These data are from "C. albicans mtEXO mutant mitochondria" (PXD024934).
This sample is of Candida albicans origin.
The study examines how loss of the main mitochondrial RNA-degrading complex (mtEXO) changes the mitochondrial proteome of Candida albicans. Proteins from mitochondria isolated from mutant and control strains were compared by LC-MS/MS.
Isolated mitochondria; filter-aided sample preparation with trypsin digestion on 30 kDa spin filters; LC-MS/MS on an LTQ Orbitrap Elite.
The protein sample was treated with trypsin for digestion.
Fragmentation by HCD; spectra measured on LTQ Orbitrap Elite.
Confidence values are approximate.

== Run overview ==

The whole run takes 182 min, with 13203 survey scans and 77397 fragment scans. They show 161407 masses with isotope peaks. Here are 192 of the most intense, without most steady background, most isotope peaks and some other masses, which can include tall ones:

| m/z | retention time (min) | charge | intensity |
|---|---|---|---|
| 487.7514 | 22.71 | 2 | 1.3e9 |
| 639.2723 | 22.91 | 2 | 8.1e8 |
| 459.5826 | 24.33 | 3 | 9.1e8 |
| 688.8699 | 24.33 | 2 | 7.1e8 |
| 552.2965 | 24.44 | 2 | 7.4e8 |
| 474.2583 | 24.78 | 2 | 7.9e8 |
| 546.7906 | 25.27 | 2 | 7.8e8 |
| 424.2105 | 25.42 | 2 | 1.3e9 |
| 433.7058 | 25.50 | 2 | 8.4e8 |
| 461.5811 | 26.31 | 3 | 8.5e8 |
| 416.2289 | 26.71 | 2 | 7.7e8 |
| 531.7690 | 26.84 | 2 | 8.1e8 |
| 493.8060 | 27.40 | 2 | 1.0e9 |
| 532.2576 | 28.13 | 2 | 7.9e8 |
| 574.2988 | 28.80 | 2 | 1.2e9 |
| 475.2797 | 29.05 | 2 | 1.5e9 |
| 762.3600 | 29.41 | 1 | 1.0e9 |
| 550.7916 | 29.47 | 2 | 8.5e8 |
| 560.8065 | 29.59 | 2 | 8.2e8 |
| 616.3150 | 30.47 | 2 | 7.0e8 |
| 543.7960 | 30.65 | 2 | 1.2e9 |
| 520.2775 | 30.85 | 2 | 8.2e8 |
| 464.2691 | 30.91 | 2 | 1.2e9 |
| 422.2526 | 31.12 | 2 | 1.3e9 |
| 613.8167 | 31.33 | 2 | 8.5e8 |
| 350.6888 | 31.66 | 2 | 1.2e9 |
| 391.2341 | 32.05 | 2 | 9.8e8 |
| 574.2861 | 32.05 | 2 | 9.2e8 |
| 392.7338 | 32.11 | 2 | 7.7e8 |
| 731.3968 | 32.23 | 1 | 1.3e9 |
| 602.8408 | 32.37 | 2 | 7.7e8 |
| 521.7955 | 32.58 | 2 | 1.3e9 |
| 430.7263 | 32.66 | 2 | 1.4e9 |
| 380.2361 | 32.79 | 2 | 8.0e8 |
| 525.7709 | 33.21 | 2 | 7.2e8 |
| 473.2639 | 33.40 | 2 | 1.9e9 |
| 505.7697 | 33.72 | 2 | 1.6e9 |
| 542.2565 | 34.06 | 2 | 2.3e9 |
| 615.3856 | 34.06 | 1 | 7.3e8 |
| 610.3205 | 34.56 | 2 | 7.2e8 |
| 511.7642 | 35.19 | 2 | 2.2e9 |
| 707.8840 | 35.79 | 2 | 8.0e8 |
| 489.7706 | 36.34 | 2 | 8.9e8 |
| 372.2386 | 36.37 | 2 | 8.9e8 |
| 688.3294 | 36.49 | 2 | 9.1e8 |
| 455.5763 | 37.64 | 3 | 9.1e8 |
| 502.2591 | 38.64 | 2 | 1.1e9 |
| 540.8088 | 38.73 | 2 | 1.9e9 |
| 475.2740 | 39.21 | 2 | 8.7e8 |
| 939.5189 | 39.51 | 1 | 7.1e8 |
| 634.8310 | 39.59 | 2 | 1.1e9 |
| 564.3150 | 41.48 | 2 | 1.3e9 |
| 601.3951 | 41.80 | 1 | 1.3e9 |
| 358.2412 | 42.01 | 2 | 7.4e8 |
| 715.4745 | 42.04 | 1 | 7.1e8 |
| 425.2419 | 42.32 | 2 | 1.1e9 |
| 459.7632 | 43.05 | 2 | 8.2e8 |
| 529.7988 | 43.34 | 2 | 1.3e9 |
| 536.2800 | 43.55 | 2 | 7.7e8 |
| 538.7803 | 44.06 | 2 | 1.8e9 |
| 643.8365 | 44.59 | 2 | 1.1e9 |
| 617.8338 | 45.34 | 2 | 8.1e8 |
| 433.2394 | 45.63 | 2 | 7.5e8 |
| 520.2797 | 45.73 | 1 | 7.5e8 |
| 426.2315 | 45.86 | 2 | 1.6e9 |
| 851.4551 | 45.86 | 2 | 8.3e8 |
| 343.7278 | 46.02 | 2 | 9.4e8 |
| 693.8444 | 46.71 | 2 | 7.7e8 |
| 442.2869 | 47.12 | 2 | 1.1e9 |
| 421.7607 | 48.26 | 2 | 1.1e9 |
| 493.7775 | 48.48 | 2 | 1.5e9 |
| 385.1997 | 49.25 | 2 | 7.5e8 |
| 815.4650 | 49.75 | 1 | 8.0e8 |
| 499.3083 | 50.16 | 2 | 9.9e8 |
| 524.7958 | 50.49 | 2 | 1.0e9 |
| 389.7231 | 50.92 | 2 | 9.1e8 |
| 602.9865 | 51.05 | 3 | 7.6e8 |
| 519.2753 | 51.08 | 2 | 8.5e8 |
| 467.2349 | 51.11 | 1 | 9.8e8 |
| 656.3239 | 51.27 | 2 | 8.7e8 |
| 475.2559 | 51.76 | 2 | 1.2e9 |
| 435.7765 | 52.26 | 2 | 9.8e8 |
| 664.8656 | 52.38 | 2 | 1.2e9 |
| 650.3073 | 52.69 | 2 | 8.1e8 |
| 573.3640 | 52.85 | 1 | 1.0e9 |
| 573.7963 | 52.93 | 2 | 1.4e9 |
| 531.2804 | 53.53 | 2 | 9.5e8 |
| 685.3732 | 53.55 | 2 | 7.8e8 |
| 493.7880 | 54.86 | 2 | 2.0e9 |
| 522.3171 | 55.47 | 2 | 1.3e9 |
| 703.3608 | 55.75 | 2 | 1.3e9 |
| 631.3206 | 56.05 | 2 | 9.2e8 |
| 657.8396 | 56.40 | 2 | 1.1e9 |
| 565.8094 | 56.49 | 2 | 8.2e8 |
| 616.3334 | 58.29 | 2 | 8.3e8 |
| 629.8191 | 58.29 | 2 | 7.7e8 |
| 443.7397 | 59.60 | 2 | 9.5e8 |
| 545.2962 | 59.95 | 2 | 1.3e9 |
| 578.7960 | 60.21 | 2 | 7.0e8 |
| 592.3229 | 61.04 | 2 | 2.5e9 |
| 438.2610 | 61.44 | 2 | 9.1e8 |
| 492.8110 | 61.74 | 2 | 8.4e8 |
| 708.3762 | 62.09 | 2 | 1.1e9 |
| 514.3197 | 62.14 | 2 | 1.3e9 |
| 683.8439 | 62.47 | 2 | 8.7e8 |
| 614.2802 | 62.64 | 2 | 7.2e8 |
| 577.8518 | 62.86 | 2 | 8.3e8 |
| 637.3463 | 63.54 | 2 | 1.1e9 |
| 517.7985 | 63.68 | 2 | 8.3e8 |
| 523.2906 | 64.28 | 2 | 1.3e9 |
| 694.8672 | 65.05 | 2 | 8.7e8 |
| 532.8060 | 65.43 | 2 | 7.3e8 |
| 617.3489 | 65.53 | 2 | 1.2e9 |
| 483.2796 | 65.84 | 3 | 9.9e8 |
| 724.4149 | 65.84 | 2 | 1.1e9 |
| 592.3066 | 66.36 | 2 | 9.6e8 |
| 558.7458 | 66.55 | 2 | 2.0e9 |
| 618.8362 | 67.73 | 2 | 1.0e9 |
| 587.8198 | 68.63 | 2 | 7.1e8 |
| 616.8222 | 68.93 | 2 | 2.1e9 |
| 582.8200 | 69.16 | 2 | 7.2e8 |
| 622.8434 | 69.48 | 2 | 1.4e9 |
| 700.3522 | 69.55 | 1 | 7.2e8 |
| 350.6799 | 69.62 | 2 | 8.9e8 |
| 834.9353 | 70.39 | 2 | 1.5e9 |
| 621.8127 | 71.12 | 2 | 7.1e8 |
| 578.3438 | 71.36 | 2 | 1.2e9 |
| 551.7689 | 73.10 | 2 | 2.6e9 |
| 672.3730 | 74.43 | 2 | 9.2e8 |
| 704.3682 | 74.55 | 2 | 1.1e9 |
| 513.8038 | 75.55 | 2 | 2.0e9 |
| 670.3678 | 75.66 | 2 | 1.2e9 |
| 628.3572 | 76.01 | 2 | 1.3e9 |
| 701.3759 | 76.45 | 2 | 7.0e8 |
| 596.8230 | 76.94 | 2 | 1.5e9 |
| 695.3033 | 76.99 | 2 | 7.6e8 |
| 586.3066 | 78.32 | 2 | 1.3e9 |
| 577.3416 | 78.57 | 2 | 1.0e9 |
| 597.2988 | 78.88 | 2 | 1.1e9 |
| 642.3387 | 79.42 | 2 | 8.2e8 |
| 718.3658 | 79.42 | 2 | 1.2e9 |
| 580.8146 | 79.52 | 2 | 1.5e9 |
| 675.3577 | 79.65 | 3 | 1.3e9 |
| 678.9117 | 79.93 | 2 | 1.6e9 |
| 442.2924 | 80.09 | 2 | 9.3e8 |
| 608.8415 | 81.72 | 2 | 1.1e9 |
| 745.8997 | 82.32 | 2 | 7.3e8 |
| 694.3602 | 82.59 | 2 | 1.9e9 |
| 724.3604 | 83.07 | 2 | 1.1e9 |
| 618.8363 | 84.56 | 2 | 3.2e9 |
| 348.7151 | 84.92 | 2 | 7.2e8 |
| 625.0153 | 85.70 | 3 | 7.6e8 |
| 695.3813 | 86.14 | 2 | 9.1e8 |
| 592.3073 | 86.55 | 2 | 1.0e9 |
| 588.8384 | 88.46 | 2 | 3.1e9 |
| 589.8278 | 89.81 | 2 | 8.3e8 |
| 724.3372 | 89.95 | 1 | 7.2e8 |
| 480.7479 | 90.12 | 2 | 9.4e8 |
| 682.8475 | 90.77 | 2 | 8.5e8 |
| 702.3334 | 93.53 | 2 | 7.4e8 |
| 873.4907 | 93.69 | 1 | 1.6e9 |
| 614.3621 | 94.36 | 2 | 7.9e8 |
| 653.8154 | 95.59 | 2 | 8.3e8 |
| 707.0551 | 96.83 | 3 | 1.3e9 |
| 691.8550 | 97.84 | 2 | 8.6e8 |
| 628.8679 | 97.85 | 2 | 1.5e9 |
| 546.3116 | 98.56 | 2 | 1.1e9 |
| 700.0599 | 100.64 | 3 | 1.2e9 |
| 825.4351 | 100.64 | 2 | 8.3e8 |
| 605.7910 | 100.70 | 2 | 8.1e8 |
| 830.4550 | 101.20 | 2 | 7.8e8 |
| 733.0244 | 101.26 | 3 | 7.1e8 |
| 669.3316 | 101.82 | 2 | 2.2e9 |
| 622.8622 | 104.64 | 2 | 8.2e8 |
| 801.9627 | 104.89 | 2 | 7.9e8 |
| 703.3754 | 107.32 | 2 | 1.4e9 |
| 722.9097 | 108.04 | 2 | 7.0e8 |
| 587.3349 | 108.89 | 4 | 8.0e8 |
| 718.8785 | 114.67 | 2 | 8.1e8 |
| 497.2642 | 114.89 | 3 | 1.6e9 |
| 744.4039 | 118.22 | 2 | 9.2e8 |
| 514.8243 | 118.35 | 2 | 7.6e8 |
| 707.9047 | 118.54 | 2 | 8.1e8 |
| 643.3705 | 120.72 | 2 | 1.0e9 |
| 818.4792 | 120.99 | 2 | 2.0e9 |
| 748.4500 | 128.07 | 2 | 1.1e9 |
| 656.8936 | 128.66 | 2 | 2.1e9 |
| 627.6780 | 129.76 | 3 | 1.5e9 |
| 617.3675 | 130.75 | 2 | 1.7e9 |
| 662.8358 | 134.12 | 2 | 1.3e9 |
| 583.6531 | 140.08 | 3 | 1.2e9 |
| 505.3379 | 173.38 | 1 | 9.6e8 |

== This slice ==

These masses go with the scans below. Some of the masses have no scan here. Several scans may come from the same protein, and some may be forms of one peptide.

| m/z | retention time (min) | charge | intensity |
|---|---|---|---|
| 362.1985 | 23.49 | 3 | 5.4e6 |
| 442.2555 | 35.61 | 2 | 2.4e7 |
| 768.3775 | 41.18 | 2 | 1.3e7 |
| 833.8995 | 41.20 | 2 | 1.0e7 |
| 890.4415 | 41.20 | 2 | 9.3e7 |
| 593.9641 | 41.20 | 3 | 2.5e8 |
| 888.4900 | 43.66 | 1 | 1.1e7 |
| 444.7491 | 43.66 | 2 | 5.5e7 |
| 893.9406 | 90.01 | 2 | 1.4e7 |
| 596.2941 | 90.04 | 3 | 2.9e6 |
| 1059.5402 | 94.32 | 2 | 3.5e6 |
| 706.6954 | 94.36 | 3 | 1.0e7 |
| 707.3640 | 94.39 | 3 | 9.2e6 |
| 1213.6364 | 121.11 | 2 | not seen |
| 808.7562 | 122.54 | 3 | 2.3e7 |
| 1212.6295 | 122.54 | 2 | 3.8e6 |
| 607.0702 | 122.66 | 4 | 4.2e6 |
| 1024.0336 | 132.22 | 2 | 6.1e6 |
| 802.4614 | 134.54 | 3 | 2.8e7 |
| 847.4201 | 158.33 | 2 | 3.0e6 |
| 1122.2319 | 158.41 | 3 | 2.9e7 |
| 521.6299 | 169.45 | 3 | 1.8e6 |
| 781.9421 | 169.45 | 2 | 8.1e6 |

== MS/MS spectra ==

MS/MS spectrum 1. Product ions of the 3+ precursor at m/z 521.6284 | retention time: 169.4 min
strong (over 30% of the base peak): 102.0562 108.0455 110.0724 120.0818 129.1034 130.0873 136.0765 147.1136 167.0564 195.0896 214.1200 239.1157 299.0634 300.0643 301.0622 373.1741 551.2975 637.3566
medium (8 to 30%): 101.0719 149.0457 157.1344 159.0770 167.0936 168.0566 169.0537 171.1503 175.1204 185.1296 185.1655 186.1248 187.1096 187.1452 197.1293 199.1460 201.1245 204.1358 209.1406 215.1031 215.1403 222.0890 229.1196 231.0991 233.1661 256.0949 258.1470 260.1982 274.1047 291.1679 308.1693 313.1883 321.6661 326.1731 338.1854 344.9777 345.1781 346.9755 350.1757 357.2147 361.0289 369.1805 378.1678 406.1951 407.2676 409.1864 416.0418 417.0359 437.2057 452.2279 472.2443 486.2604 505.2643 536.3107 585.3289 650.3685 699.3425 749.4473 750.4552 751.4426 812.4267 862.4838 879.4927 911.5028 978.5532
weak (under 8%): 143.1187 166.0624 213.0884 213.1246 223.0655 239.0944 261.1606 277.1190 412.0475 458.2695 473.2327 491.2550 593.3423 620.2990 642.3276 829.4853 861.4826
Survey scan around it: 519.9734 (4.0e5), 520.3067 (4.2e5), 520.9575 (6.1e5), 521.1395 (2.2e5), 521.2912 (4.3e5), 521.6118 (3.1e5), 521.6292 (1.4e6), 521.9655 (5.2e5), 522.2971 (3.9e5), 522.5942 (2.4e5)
Likeliest peptide: IDTGVVVELTEFLK, very high
Source protein: Dihydrolipoamide dehydrogenase-binding protein of pyruvate dehydrogenase complex (PDX1, Q5AKV6)
Peak identities:
ion	m/z
imm(E)	102.0562
imm(F)	120.0818
y1-H2O	129.1034
y1-NH3	130.0873
y1	147.1136
a2	201.1245
y3(2+)	204.1358
b2	229.1196
int DTG-H2O	256.0949
int TGV	258.1470
y2	260.1982
int DTG	274.1047
int TGVV	357.2147
b4-H2O	369.1805
int DTGV	373.1741
int TEF	378.1678
y3	407.2676
b5	486.2604
int LTEF	491.2550
y4	536.3107
b6	585.3289
y5	637.3566
y6	750.4552
y7-H2O	861.4826
y7-H2O 13C	862.4838
y7	879.4927
y8	978.5532

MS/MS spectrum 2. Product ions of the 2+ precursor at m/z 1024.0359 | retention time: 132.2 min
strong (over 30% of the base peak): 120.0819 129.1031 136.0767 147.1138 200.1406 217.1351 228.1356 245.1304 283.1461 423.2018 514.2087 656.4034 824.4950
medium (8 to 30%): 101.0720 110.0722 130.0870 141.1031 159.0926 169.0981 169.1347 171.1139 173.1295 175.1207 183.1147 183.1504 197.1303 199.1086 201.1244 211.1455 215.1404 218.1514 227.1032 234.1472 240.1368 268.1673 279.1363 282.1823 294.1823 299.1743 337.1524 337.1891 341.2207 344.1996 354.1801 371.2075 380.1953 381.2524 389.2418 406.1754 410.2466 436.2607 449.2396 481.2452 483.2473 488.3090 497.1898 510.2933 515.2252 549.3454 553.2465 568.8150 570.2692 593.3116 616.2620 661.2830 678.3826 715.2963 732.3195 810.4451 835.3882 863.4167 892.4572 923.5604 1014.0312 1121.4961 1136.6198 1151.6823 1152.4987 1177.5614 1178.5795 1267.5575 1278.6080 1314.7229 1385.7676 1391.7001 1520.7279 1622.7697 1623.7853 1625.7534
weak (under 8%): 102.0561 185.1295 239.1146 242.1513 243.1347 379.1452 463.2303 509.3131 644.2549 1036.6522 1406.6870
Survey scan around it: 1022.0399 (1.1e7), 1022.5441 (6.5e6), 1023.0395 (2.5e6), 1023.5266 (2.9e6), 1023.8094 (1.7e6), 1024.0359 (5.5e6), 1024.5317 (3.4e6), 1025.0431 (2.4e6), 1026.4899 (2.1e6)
Likeliest peptide: NILSVELTSNLGEDISQSK, very high
Source protein: Dihydrolipoamide dehydrogenase-binding protein of pyruvate dehydrogenase complex (PDX1, Q5AKV6)
Peak identities:
ion	m/z
imm(Q)	101.0720
imm(E)	102.0561
y1-H2O	129.1031
y1-NH3	130.0870
y1	147.1138
a2	200.1406
b2	228.1356
y2	234.1472
b3	341.2207
y3-H2O	344.1996
b4-H2O	410.2466
y4	449.2396
b5-H2O	509.3131
b5-NH3	510.2933
y8	863.4167
y11	1177.5614
y12	1278.6080
y13	1391.7001
y14	1520.7279

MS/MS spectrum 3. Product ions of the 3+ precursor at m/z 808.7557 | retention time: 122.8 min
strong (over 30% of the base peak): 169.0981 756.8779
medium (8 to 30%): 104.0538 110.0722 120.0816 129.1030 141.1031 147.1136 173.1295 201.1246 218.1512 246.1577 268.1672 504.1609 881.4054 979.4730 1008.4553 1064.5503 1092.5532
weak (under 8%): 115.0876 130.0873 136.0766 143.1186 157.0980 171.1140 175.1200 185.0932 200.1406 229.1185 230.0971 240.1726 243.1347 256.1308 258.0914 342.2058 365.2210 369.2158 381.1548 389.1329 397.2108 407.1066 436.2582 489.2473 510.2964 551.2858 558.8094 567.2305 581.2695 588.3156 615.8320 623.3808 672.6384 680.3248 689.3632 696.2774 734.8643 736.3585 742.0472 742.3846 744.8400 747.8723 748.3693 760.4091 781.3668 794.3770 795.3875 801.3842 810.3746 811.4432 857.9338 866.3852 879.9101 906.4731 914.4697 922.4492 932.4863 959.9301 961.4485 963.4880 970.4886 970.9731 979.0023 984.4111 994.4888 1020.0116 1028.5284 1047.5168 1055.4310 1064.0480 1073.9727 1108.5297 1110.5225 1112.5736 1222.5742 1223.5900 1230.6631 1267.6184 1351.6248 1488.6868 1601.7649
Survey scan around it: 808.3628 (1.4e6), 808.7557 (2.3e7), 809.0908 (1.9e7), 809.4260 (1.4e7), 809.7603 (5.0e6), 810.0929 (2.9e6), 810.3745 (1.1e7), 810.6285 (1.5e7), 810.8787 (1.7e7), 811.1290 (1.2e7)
Likeliest peptide: LSPAVELLLHENNISNEDAFAK, very high
Source protein: Dihydrolipoamide dehydrogenase-binding protein of pyruvate dehydrogenase complex (PDX1, Q5AKV6)
Peak identities:
ion	m/z
imm(H)	110.0722
imm(F)	120.0816
y1-H2O	129.1030
y1-NH3	130.0873
y1	147.1136
a2	173.1295
y2-H2O	200.1406
b2	201.1246
y2	218.1512
int SPA	256.1308
int PAV	268.1672
int VEL	342.2058
y3	365.2210
b4	369.2158
int HEN	381.1548
int PAVE	397.2108
y4	436.2582
int PAVEL	510.2964
y5	551.2858
int PAVELL	623.3808
y6	680.3248
y20(3+)	742.0472
y20(3+) 13C	742.3846
y13(2+)	744.8400
y7	794.3770
y7 13C	795.3875
y14(2+)	801.3842
y15(2+)	857.9338
y8	881.4054
y16(2+)	914.4697
y17-NH3(2+)	970.4886
y17(2+)	979.0023
y9	994.4888
y18-NH3(2+)	1020.0116
y18(2+)	1028.5284
y19(2+)	1064.0480
y19(2+) 13C	1064.5503
y10	1108.5297
y20(2+)	1112.5736
y11	1222.5742
y12	1351.6248
y13	1488.6868
y14	1601.7649

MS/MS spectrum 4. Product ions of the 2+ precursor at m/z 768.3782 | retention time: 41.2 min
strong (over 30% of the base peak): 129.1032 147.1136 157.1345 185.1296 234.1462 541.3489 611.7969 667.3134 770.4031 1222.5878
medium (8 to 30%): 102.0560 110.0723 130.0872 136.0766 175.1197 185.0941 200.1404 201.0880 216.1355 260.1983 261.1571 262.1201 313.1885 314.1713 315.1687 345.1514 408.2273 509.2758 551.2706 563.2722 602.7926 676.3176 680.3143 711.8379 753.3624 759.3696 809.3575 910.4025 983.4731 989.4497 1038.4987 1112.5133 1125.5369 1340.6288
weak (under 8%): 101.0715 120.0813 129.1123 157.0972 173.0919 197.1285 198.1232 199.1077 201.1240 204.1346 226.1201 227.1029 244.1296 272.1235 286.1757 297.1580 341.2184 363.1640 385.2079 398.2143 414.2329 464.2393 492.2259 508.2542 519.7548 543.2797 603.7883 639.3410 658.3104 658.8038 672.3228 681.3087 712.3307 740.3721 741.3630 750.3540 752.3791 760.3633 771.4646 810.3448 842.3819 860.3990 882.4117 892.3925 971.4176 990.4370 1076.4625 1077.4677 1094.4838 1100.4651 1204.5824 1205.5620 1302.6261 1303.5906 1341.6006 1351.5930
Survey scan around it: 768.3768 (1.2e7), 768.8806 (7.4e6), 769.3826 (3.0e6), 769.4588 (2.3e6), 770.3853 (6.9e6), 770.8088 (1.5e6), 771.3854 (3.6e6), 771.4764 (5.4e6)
Likeliest peptide: LAEPSKTEESTESK, very high
Source protein: Dihydrolipoamide dehydrogenase-binding protein of pyruvate dehydrogenase complex (PDX1, Q5AKV6)
Peak identities:
ion	m/z
imm(E)	102.0560
y1-H2O	129.1032
y1-NH3	130.0872
y1	147.1136
int PS-CO	157.0972
a2	157.1345
int AE-CO	173.0919
int PS	185.0941
b2	185.1296
int EP-CO	199.1077
int AE	201.0880
y2-H2O	216.1355
int EP	227.1029
y2	234.1462
a3	286.1757
int PSK	313.1885
b3	314.1713
y4	464.2393
y9(2+)	519.7548
int PSKTE	543.2797
y5	551.2706
y10(2+)	563.2722
y11-H2O(2+)	602.7926
y11(2+)	611.7969
y12-H2O(2+)	667.3134
int PSKTEE	672.3228
y12(2+)	676.3176
y6	680.3143
y13(2+)	711.8379
prec-H2O(2+)	759.3696
y7	809.3575
y8-H2O	892.3925
y8	910.4025
y9	1038.4987
y10	1125.5369
y11-H2O	1204.5824
y11-NH3	1205.5620
y11	1222.5878
b12	1302.6261

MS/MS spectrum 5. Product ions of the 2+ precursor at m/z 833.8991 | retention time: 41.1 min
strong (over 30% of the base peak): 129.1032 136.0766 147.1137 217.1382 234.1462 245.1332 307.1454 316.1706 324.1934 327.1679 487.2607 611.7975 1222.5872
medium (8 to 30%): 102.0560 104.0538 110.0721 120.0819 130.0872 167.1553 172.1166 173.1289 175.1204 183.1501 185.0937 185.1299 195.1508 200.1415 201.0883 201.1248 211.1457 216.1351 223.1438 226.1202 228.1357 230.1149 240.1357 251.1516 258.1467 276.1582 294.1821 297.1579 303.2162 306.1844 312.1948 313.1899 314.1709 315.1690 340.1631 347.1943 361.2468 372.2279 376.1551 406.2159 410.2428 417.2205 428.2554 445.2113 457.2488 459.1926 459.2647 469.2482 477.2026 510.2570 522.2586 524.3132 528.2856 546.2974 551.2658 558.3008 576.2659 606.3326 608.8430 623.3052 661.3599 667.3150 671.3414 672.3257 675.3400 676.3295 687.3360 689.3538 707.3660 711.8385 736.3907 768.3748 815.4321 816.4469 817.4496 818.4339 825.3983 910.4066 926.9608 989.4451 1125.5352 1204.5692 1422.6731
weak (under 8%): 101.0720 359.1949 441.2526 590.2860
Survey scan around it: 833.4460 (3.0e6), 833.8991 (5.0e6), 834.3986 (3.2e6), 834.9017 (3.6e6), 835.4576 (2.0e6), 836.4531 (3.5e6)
Against scan 4, the neutral mass is about 131.04 Da heavier. The two peak together, so the shorter may have broken off the longer in the ion source. The peaks in common include that scan's y1, y2, y5, y8, y10, y11, y11(2+) and y13(2+). Moved by the same mass: scan 4's b2 to 316.1706 (b3 here), b3 to 445.2113 (b4 here).
Likeliest peptide: MLAEPSKTEESTESK, very high
Source protein: Dihydrolipoamide dehydrogenase-binding protein of pyruvate dehydrogenase complex (PDX1, Q5AKV6)
Peak identities:
ion	m/z
imm(E)	102.0560
imm(M)	104.0538
y1-H2O	129.1032
y1-NH3	130.0872
y1	147.1137
y2-H2O	216.1351
a2	217.1382
y2	234.1462
b2	245.1332
int PSK	313.1899
int LAE	314.1709
b3	316.1706
int KTE	359.1949
a4	417.2205
b4	445.2113
y5	551.2658
y11(2+)	611.7975
y12-H2O(2+)	667.3150
int PSKTEE	672.3257
y13(2+)	711.8385
y14(2+)	768.3748
y8	910.4066
y10	1125.5352
y11-H2O	1204.5692
y11	1222.5872
y13	1422.6731

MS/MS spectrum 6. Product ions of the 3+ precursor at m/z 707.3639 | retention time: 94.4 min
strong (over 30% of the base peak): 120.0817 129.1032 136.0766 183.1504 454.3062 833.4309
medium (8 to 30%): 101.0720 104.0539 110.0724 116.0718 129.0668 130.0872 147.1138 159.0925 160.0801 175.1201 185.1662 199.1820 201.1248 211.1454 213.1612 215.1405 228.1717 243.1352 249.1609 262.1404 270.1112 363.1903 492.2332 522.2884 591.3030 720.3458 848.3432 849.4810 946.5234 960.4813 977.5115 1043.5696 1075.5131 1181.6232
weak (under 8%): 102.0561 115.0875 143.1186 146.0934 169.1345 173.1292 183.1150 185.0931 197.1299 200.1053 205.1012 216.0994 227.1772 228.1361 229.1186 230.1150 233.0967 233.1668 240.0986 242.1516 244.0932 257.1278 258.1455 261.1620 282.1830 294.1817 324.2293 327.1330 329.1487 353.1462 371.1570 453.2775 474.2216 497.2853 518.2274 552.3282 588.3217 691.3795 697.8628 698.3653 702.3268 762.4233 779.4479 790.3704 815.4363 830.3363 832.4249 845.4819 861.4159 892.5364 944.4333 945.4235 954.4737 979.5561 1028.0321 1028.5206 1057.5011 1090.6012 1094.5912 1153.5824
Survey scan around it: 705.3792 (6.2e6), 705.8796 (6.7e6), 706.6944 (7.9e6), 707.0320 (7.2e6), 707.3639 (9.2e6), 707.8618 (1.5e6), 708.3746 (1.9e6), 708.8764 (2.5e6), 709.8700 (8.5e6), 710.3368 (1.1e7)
Likeliest peptide: VKPGDTFSAGDPILEVETDK via the M+2 peak, very high
Source protein: Dihydrolipoamide dehydrogenase-binding protein of pyruvate dehydrogenase complex (PDX1, Q5AKV6)
Peak identities:
ion	m/z
imm(E)	102.0561
imm(F)	120.0817
y1-H2O	129.1032
y1-NH3	130.0872
y1	147.1138
b4-NH3(2+)	183.1150
b2-NH3	211.1454
int SAG	216.0994
b2	228.1717
int AGD	244.0932
y2	262.1404
int PGD	270.1112
int PIL	324.2293
y3	363.1903
int PGDT	371.1570
int PILE	453.2775
y4-H2O	474.2216
y4	492.2332
int PGDTF	518.2274
y9(2+)	522.2884
y5	591.3030
y6	720.3458
b8	832.4249
y7	833.4309
y8	946.5234
b10	960.4813
y9	1043.5696
b11-H2O	1057.5011
b11	1075.5131

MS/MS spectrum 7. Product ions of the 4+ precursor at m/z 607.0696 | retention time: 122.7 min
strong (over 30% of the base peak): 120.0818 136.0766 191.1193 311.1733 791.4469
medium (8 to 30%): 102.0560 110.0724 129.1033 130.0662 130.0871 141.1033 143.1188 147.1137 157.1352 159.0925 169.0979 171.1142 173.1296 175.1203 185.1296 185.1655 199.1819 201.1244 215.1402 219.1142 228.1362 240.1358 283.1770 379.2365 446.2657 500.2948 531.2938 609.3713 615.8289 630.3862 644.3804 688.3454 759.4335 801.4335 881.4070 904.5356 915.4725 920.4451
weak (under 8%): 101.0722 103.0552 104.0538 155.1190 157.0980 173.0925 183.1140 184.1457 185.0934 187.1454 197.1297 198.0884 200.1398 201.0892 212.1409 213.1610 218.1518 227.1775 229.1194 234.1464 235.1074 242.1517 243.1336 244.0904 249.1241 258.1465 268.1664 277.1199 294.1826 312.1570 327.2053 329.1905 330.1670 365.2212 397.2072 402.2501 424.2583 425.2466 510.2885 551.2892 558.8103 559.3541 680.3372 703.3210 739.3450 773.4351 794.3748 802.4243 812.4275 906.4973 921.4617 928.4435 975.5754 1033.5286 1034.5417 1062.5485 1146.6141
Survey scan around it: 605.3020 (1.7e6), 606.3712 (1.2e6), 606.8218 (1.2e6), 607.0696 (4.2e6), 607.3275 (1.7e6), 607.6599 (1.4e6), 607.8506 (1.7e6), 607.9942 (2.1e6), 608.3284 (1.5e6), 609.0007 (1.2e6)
Likeliest peptide: LSPAVELLLHENNISNEDAFAK via the M+1 peak, high
Source protein: Dihydrolipoamide dehydrogenase-binding protein of pyruvate dehydrogenase complex (PDX1, Q5AKV6)
Peak identities:
ion	m/z
imm(E)	102.0560
imm(H)	110.0724
imm(F)	120.0818
y1-H2O	129.1033
y1-NH3	130.0871
y1	147.1137
a2	173.1296
y3(2+)	183.1140
y2-H2O	200.1398
b2	201.1244
y2	218.1518
int PAV	268.1664
y3	365.2212
y5	551.2892
y6	680.3372
y7	794.3748
y8	881.4070

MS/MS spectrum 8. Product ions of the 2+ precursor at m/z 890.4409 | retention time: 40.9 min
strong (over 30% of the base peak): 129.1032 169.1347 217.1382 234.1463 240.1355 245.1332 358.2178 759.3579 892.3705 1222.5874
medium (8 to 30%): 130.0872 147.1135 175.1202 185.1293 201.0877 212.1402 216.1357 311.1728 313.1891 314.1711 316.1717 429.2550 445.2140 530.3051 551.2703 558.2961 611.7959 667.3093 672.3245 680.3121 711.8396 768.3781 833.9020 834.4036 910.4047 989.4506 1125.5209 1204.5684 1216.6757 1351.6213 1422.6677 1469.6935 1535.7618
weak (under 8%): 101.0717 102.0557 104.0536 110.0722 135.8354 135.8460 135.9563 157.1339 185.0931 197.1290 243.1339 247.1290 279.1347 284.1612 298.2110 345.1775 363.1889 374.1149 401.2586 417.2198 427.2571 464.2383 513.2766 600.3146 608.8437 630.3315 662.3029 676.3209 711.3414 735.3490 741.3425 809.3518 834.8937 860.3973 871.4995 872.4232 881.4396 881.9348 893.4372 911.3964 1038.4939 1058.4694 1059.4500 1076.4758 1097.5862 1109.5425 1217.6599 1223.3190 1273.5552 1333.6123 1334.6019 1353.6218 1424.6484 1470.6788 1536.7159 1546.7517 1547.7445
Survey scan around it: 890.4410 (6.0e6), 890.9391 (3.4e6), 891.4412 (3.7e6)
Relative to scan 5, the neutral mass is about 113.08 Da heavier. The two peak together, so the shorter may have broken off the longer in the ion source. Shared peaks include scan 5's y5, y8, y10, y11, y11(2+), y13, y13(2+) and y14(2+). Moved by the same mass: that scan's b2 to 358.2178 (b3 here), b3 to 429.2550 (b4 here), b4 to 558.2961 (b5 here).
Likeliest peptide: IMLAEPSKTEESTESK, very high
Source protein: Dihydrolipoamide dehydrogenase-binding protein of pyruvate dehydrogenase complex (PDX1, Q5AKV6)
Peak identities:
ion	m/z
imm(E)	102.0557
imm(M)	104.0536
y1-H2O	129.1032
y1-NH3	130.0872
y1	147.1135
int LA-CO	157.1339
int PS	185.0931
int LA	185.1293
int AE	201.0877
y2-H2O	216.1357
a2	217.1382
y2	234.1463
b2	245.1332
int PSK	313.1891
int LAE	314.1711
int MLA	316.1717
y3-H2O	345.1775
b3	358.2178
y3	363.1889
a4	401.2586
b4	429.2550
int MLAE	445.2140
y4	464.2383
a5	530.3051
y5	551.2703
b5	558.2961
y11(2+)	611.7959
y6-H2O	662.3029
y12-H2O(2+)	667.3093
int PSKTEE	672.3245
y12(2+)	676.3209
y6	680.3121
y13(2+)	711.8396
y14(2+)	768.3781
y7	809.3518
y15(2+)	833.9020
y15(2+) 13C	834.4036
prec-H2O(2+)	881.4396
prec-NH3(2+)	881.9348
y8	910.4047
y9	1038.4939
y10	1125.5209
y11-H2O	1204.5684
y11	1222.5874
y12-H2O	1333.6123
y12-NH3	1334.6019
y12	1351.6213
y13	1422.6677
y14	1535.7618
b14	1546.7517
b14 13C	1547.7445

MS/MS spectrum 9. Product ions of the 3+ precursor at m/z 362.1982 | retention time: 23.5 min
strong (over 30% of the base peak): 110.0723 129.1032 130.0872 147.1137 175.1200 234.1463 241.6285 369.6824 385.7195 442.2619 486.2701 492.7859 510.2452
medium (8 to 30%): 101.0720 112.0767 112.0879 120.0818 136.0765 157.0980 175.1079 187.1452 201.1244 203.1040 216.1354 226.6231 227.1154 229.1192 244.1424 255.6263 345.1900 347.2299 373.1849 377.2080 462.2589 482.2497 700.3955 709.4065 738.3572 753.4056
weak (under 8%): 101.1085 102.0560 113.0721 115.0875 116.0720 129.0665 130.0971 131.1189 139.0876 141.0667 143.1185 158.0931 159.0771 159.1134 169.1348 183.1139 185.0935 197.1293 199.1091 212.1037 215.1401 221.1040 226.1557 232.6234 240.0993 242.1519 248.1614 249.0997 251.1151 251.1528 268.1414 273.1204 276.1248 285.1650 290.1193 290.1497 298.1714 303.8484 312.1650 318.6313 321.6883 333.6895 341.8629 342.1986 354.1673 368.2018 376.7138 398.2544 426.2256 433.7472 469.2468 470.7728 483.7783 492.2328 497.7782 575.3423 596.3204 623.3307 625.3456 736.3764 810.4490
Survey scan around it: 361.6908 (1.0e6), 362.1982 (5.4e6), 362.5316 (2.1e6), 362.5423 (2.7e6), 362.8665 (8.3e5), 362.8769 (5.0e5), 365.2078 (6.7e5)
Likeliest peptide: SREHLDLSK, very high
Source protein: Dihydrolipoamide dehydrogenase-binding protein of pyruvate dehydrogenase complex (PDX1, Q5AKV6)
Peak identities:
ion	m/z
imm(K)	101.1085
imm(E)	102.0560
imm(H)	110.0723
imm(R-NH3)	112.0879
y1-H2O	129.1032
y1-NH3	130.0872
y1	147.1137
y2-H2O	216.1354
b2-NH3	227.1154
y2	234.1463
b2	244.1424
b4(2+)	255.6263
b5(2+)	312.1650
a3	345.1900
y3	347.2299
b6(2+)	369.6824
b3	373.1849
b7(2+)	426.2256
y4	462.2589
a4	482.2497
b4-H2O	492.2328
b4	510.2452
y5	575.3423
b5	623.3307
b6	738.3572

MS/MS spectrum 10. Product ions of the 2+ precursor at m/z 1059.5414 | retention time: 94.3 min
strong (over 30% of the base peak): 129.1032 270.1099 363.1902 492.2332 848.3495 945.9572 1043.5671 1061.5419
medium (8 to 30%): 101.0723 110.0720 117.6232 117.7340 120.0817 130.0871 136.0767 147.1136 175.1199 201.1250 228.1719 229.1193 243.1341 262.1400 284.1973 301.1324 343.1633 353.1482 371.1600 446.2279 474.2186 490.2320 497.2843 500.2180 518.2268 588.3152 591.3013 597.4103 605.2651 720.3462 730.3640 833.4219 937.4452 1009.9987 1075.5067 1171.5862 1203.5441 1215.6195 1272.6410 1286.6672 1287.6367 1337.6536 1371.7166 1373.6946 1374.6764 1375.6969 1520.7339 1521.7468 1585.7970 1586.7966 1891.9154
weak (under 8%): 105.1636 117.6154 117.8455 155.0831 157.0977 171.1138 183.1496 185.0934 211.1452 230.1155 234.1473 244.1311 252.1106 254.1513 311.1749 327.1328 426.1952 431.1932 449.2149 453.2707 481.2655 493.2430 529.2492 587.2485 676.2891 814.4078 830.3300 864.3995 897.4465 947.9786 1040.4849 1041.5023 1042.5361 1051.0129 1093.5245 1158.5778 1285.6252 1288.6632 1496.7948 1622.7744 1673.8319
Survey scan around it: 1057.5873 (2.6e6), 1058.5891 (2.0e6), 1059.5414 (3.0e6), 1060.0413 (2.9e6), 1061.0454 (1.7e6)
Likeliest peptide: VKPGDTFSAGDPILEVETDK, very high
Source protein: Dihydrolipoamide dehydrogenase-binding protein of pyruvate dehydrogenase complex (PDX1, Q5AKV6)
Peak identities:
ion	m/z
imm(F)	120.0817
y1-H2O	129.1032
y1-NH3	130.0871
y1	147.1136
b2-NH3	211.1452
b2	228.1719
y2-H2O	244.1311
y2	262.1400
int PGD	270.1099
y3	363.1902
int PGDT	371.1600
int PILE	453.2707
y4-H2O	474.2186
y4	492.2332
b5	497.2843
int PGDTF	518.2268
b11-H2O(2+)	529.2492
y5	591.3013
y6	720.3462
b8-H2O	814.4078
y7	833.4219
y17(2+)	897.4465
y18-NH3(2+)	937.4452
y18(2+)	945.9572
y19(2+)	1009.9987
y9	1043.5671
prec-NH3(2+)	1051.0129
b11	1075.5067
y10	1158.5778
y11	1215.6195
b13	1285.6252
y12	1286.6672
y13	1373.6946
y14	1520.7339
y14 13C	1521.7468

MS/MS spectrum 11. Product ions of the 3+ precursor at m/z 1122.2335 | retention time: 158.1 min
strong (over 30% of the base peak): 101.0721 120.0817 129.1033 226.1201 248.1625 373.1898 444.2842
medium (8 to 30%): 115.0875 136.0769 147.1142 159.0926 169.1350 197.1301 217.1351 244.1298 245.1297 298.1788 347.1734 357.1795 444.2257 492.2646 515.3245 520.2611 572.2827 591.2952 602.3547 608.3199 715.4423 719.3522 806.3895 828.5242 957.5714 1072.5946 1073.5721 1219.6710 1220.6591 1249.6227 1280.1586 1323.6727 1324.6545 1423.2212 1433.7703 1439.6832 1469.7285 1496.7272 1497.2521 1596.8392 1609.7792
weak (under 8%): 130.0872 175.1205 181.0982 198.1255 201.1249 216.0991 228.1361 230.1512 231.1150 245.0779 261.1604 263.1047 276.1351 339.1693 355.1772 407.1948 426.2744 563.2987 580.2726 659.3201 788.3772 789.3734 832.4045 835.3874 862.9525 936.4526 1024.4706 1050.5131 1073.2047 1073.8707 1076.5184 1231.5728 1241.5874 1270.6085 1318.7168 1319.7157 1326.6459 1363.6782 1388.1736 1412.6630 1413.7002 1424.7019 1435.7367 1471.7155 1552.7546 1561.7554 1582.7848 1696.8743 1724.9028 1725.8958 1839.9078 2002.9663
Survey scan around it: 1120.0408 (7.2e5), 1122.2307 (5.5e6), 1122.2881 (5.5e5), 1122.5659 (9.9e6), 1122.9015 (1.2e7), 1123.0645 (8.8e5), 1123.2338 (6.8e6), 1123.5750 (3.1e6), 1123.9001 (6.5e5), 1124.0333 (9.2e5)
Likeliest peptide: FPQFAQSPTASSIYDKYDVFDEILSAPVTK, very high
Source protein: Dihydrolipoamide dehydrogenase-binding protein of pyruvate dehydrogenase complex (PDX1, Q5AKV6)
Peak identities:
ion	m/z
imm(Q)	101.0721
imm(F)	120.0817
y1-H2O	129.1033
y1-NH3	130.0872
imm(Y)	136.0769
y1	147.1142
int PV-CO	169.1350
int PV	197.1301
int PQ-CO	198.1255
int SI	201.1249
int QS	216.0991
a2	217.1351
int PQ	226.1201
y2-H2O	230.1512
int DK	244.1298
int DE	245.0779
b2	245.1297
y2	248.1625
int FD	263.1047
int QF	276.1351
int PVT	298.1788
int QFA	347.1734
b3-H2O	355.1772
int SPTA	357.1795
b3	373.1898
int YDK	407.1948
y4-H2O	426.2744
int PQFA	444.2257
y4	444.2842
a4	492.2646
y5	515.3245
b4	520.2611
a5	563.2987
int PQFAQ	572.2827
b5	591.2952
y6	602.3547
int PQFAQS	659.3201
y7	715.4423
b6	719.3522
b7-H2O	788.3772
b7-NH3	789.3734
b7	806.3895
y8	828.5242
y15(2+)	862.9525
y9	957.5714
y10	1072.5946
y29(3+)	1073.2047
y11	1219.6710
b12-H2O	1231.5728
y23(2+)	1280.1586
y12	1318.7168
y12 13C	1319.7157
y24(2+)	1323.6727
y26(2+)	1423.2212
y13	1433.7703
y27(2+)	1496.7272
y14	1596.8392
b29(2+)	1609.7792
y15	1724.9028
y15 13C	1725.8958

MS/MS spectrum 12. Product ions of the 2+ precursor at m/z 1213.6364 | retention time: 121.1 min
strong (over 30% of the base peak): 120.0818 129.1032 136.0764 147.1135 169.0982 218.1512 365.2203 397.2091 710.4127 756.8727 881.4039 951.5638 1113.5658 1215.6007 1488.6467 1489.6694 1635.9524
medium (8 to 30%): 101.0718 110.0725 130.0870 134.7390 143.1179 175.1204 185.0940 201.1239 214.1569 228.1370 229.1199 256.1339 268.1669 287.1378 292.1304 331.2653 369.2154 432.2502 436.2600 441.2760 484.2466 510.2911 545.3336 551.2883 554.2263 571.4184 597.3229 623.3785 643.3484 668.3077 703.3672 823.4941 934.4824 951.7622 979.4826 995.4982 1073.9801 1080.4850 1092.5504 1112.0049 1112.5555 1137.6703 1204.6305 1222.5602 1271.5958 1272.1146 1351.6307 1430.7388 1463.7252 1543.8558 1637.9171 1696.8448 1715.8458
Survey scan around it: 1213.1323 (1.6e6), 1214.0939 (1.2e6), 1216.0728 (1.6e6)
Likeliest peptide: LSPAVELLLHENNISNEDAFAK via the M+2 peak, high / LSPAVELLLHEN[+0.9840]NISNEDAFAK via the M+1 peak, very low
The 1 Da shift has two readings: isotope or deamidation.
Source protein: Dihydrolipoamide dehydrogenase-binding protein of pyruvate dehydrogenase complex (PDX1, Q5AKV6)
Peak identities (top candidate):
ion	m/z
imm(H)	110.0725
imm(F)	120.0818
y1-H2O	129.1032
y1-NH3	130.0870
y1	147.1135
b2	201.1239
y2	218.1512
int PAV	268.1669
y3	365.2203
b4	369.2154
int PAVE	397.2091
y4	436.2600
int PAVEL	510.2911
y5	551.2883
b6	597.3229
int PAVELL	623.3785
b7	710.4127
b8	823.4941
y8	881.4039
y20(2+)	1112.5555
y11	1222.5602
y12	1351.6307
b14	1543.8558
y15-H2O	1696.8448

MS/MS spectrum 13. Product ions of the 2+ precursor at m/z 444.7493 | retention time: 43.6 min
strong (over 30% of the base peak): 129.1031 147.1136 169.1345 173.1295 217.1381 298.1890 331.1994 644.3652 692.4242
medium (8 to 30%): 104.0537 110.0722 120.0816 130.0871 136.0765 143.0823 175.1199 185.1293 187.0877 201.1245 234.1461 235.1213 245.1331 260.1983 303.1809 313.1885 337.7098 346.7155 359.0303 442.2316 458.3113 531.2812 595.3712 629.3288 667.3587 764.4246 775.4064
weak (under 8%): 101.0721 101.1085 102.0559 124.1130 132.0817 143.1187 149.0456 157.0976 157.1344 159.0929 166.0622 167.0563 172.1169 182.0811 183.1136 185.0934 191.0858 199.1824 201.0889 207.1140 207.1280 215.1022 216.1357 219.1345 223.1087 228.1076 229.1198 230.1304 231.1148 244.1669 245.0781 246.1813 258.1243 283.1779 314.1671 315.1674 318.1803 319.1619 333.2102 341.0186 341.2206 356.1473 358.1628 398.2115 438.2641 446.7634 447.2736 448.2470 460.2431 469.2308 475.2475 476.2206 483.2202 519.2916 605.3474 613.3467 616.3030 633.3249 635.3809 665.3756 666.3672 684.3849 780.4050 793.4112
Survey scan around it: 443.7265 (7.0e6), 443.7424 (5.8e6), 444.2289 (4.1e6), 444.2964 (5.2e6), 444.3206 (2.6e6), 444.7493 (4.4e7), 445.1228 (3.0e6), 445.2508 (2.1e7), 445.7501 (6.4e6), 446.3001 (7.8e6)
Against scan 8, this peptide measures about 891.38 Da lighter. Shared peaks include that scan's b2, y1 and y2. Moved by the same mass: scan 8's y11 to 331.1994 (y3 here), y12 to 460.2431 (y4 here), y13 to 531.2812 (y5 here), y14 to 644.3652 (y6 here).
Likeliest peptide: IMLAEPSK, very high
Source protein: Dihydrolipoamide dehydrogenase-binding protein of pyruvate dehydrogenase complex (PDX1, Q5AKV6)
Peak identities:
ion	m/z
imm(K)	101.1085
imm(E)	102.0559
imm(M)	104.0537
y1-H2O	129.1031
y1-NH3	130.0871
y1	147.1136
y2-H2O	216.1357
a2	217.1381
y2	234.1461
b2	245.1331
y3-H2O	313.1885
y3	331.1994
y4-H2O	442.2316
y4	460.2431
y5	531.2812
y6	644.3652
y7	775.4064

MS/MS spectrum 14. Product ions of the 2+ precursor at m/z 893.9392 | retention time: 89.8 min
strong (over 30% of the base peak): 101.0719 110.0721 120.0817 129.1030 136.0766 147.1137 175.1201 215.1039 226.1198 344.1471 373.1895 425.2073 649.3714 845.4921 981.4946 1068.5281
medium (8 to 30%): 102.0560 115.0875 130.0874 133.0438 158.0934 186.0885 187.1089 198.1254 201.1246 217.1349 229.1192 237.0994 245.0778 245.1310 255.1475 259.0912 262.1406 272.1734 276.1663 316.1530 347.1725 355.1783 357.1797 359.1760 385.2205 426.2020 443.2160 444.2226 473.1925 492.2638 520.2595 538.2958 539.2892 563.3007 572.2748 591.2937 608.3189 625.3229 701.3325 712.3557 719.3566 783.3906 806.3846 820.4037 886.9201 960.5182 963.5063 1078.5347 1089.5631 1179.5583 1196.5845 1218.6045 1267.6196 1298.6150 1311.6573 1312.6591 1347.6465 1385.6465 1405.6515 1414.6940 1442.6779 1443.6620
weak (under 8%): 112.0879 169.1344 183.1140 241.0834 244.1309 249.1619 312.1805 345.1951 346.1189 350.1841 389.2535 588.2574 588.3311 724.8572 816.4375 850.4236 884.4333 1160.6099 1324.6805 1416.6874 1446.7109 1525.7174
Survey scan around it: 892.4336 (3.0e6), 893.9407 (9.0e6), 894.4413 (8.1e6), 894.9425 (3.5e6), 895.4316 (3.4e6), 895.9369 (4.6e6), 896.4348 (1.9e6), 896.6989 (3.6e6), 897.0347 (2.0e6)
Compared with scan 11, the neutral mass is about 1577.81 Da lighter. Shared peaks include scan 11's b2, b3, b4, b5, b6, b7 and y1.
Likeliest peptide: FPQFAQSPTASSIYDK, very high
Source protein: Dihydrolipoamide dehydrogenase-binding protein of pyruvate dehydrogenase complex (PDX1, Q5AKV6)
Peak identities:
ion	m/z
imm(Q)	101.0719
imm(F)	120.0817
y1-H2O	129.1030
y1-NH3	130.0874
imm(Y)	136.0766
y1	147.1137
a2	217.1349
y2-H2O	244.1309
b2	245.1310
y2	262.1406
a3	345.1951
int QFA	347.1725
b3-H2O	355.1783
int SPTA	357.1797
b3	373.1895
y3	425.2073
a4	492.2638
b4	520.2595
y4	538.2958
a5	563.3007
b5	591.2937
y5	625.3229
b6-H2O	701.3325
y6	712.3557
b6	719.3566
y7	783.3906
b7	806.3846
y15(2+)	820.4037
y8	884.4333
y9	981.4946
y10	1068.5281
y11-NH3	1179.5583
y11	1196.5845
y12	1267.6196
y13	1414.6940
b14	1525.7174

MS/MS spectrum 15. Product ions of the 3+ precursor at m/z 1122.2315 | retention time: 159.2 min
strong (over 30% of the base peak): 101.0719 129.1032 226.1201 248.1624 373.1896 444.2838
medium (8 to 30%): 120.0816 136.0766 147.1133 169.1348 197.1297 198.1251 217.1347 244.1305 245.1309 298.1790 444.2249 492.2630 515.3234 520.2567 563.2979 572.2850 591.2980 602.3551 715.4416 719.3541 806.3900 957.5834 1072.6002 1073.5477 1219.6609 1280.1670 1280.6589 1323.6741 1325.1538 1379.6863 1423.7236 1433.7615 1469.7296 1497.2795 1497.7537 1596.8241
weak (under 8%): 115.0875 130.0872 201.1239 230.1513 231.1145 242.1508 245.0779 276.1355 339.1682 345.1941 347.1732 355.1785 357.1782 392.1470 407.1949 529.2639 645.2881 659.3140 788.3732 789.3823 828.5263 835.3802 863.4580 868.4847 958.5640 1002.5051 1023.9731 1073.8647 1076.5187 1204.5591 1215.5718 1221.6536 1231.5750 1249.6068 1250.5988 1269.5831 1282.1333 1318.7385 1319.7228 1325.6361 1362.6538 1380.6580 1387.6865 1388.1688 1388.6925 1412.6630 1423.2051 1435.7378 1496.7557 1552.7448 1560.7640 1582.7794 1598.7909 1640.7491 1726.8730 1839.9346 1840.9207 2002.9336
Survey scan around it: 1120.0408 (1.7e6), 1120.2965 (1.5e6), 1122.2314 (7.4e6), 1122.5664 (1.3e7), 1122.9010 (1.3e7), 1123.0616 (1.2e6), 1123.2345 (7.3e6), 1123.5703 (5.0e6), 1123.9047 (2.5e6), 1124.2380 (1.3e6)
Same precursor as scan 11. The peaks in common include scan 11's y11, y12, y13, y14, y23(2+), y24(2+), y26(2+) and y27(2+).
Likeliest peptide: FPQFAQSPTASSIYDKYDVFDEILSAPVTK, very high
Source protein: Dihydrolipoamide dehydrogenase-binding protein of pyruvate dehydrogenase complex (PDX1, Q5AKV6)
Peak identities:
ion	m/z
imm(Q)	101.0719
imm(F)	120.0816
y1-H2O	129.1032
y1-NH3	130.0872
imm(Y)	136.0766
y1	147.1133
int PV-CO	169.1348
int PV	197.1297
int PQ-CO	198.1251
int SI	201.1239
a2	217.1347
int PQ	226.1201
y2-H2O	230.1513
int DK	244.1305
int DE	245.0779
b2	245.1309
y2	248.1624
int QF	276.1355
int PVT	298.1790
a3	345.1941
int QFA	347.1732
b3-H2O	355.1785
int SPTA	357.1782
b3	373.1896
int FDE	392.1470
int YDK	407.1949
int PQFA	444.2249
y4	444.2838
a4	492.2630
y5	515.3234
b4	520.2567
a5	563.2979
int PQFAQ	572.2850
b5	591.2980
y6	602.3551
y7	715.4416
b6	719.3541
b7-H2O	788.3732
b7-H2O 13C	789.3823
b7	806.3900
y8	828.5263
y9	957.5834
b18(2+)	1023.9731
y10	1072.6002
b21(2+)	1204.5591
y11	1219.6609
b12-H2O	1231.5750
b12	1249.6068
y23(2+)	1280.1670
y23(2+) 13C	1280.6589
y12	1318.7385
y24(2+)	1323.6741
b23(2+)	1325.6361
b13	1362.6538
y25(2+)	1387.6865
y26(2+)	1423.2051
y13	1433.7615
y27(2+)	1496.7557
y28(2+)	1560.7640
y14	1596.8241
b15	1640.7491
y16	1839.9346

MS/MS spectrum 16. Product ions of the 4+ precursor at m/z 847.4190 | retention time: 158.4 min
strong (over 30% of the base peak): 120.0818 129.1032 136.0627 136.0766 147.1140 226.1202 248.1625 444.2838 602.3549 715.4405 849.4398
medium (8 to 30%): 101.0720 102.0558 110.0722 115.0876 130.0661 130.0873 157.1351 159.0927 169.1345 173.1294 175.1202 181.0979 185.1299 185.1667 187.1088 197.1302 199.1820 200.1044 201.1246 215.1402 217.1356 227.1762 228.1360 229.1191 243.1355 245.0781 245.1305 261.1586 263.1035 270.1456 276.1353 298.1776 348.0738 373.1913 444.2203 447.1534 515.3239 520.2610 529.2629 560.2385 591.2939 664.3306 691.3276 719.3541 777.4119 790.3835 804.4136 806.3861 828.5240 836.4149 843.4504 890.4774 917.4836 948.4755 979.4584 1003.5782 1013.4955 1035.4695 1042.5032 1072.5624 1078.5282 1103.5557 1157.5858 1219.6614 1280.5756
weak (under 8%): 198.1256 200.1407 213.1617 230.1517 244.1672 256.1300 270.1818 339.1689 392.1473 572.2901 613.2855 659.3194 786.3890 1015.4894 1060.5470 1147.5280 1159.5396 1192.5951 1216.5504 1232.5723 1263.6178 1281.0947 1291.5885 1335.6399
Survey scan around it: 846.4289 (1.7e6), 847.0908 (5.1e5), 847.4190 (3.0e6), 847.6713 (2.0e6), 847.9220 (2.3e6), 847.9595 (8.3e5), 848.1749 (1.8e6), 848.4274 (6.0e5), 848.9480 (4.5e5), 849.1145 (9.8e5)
Likeliest peptide: FPQFAQSPTASSIYDKYDVFDEILSAPVTK and a sodium ion in place of a proton (+21.982 Da), position not fixed by the fragments, low
Source protein: Dihydrolipoamide dehydrogenase-binding protein of pyruvate dehydrogenase complex (PDX1, Q5AKV6), if the peptide is right
Peak identities:
ion	m/z
imm(Q)	101.0720
imm(E)	102.0558
imm(F)	120.0818
y1-H2O	129.1032
y1-NH3	130.0873
imm(Y)	136.0766
y1	147.1140
a2	217.1356
y2-H2O	230.1517
b2	245.1305
y2	248.1625
int SAP	256.1300
int PTA	270.1456
int PVT	298.1776
b3	373.1913
int FDE	392.1473
y4	444.2838
y5	515.3239
b4	520.2610
int PQFAQ	572.2901
b5	591.2939
y6	602.3549
int PQFAQS	659.3194
y7	715.4405
b6	719.3541
y28(4+)	786.3890
b7	806.3861
y8	828.5240
y18-H2O(2+)	1060.5470
y11	1219.6614
b12-NH3	1232.5723

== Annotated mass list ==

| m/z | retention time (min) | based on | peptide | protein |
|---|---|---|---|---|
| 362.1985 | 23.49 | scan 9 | SREHLDLSK | PDX1 |
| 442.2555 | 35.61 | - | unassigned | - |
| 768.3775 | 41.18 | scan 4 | LAEPSKTEESTESK | PDX1 |
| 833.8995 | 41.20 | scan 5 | MLAEPSKTEESTESK | PDX1 |
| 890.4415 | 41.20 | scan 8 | IMLAEPSKTEESTESK | PDX1 |
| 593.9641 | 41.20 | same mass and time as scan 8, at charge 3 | IMLAEPSKTEESTESK | PDX1 |
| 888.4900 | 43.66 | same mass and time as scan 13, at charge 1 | IMLAEPSK | PDX1 |
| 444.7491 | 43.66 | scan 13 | IMLAEPSK | PDX1 |
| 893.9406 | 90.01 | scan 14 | FPQFAQSPTASSIYDK | PDX1 |
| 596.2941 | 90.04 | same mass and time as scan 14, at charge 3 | FPQFAQSPTASSIYDK | PDX1 |
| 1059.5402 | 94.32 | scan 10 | VKPGDTFSAGDPILEVETDK | PDX1 |
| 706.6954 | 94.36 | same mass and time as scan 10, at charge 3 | VKPGDTFSAGDPILEVETDK | PDX1 |
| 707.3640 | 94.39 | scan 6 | VKPGDTFSAGDPILEVETDK via the M+2 peak | PDX1 |
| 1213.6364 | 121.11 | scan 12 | LSPAVELLLHENNISNEDAFAK via the M+2 peak | PDX1 |
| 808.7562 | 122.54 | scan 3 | LSPAVELLLHENNISNEDAFAK | PDX1 |
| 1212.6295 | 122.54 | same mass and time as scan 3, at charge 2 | LSPAVELLLHENNISNEDAFAK | PDX1 |
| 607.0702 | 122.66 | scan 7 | LSPAVELLLHENNISNEDAFAK via the M+1 peak | PDX1 |
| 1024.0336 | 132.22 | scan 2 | NILSVELTSNLGEDISQSK | PDX1 |
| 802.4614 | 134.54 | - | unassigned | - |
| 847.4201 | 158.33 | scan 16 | FPQFAQSPTASSIYDKYDVFDEILSAPVTK and a sodium ion in place of a proton (+21.982 Da), position not fixed by the fragments (only a guess) | PDX1, if the peptide is right |
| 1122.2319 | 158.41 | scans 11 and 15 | FPQFAQSPTASSIYDKYDVFDEILSAPVTK | PDX1 |
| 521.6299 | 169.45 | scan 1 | IDTGVVVELTEFLK | PDX1 |
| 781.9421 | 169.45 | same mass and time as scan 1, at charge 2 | IDTGVVVELTEFLK | PDX1 |

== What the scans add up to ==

- Scans 1, 2, 3, 4, 5, 6, 7, 8, 9, 10, 11, 12, 13, 14 and 15: 11 peptides of Dihydrolipoamide dehydrogenase-binding protein of pyruvate dehydrogenase complex (PDX1, Q5AKV6). These scans cover residues 48-67, 166-187, 209-247, 263-281 and 302-331 of its 417 residues. Scan 16 may belong here too.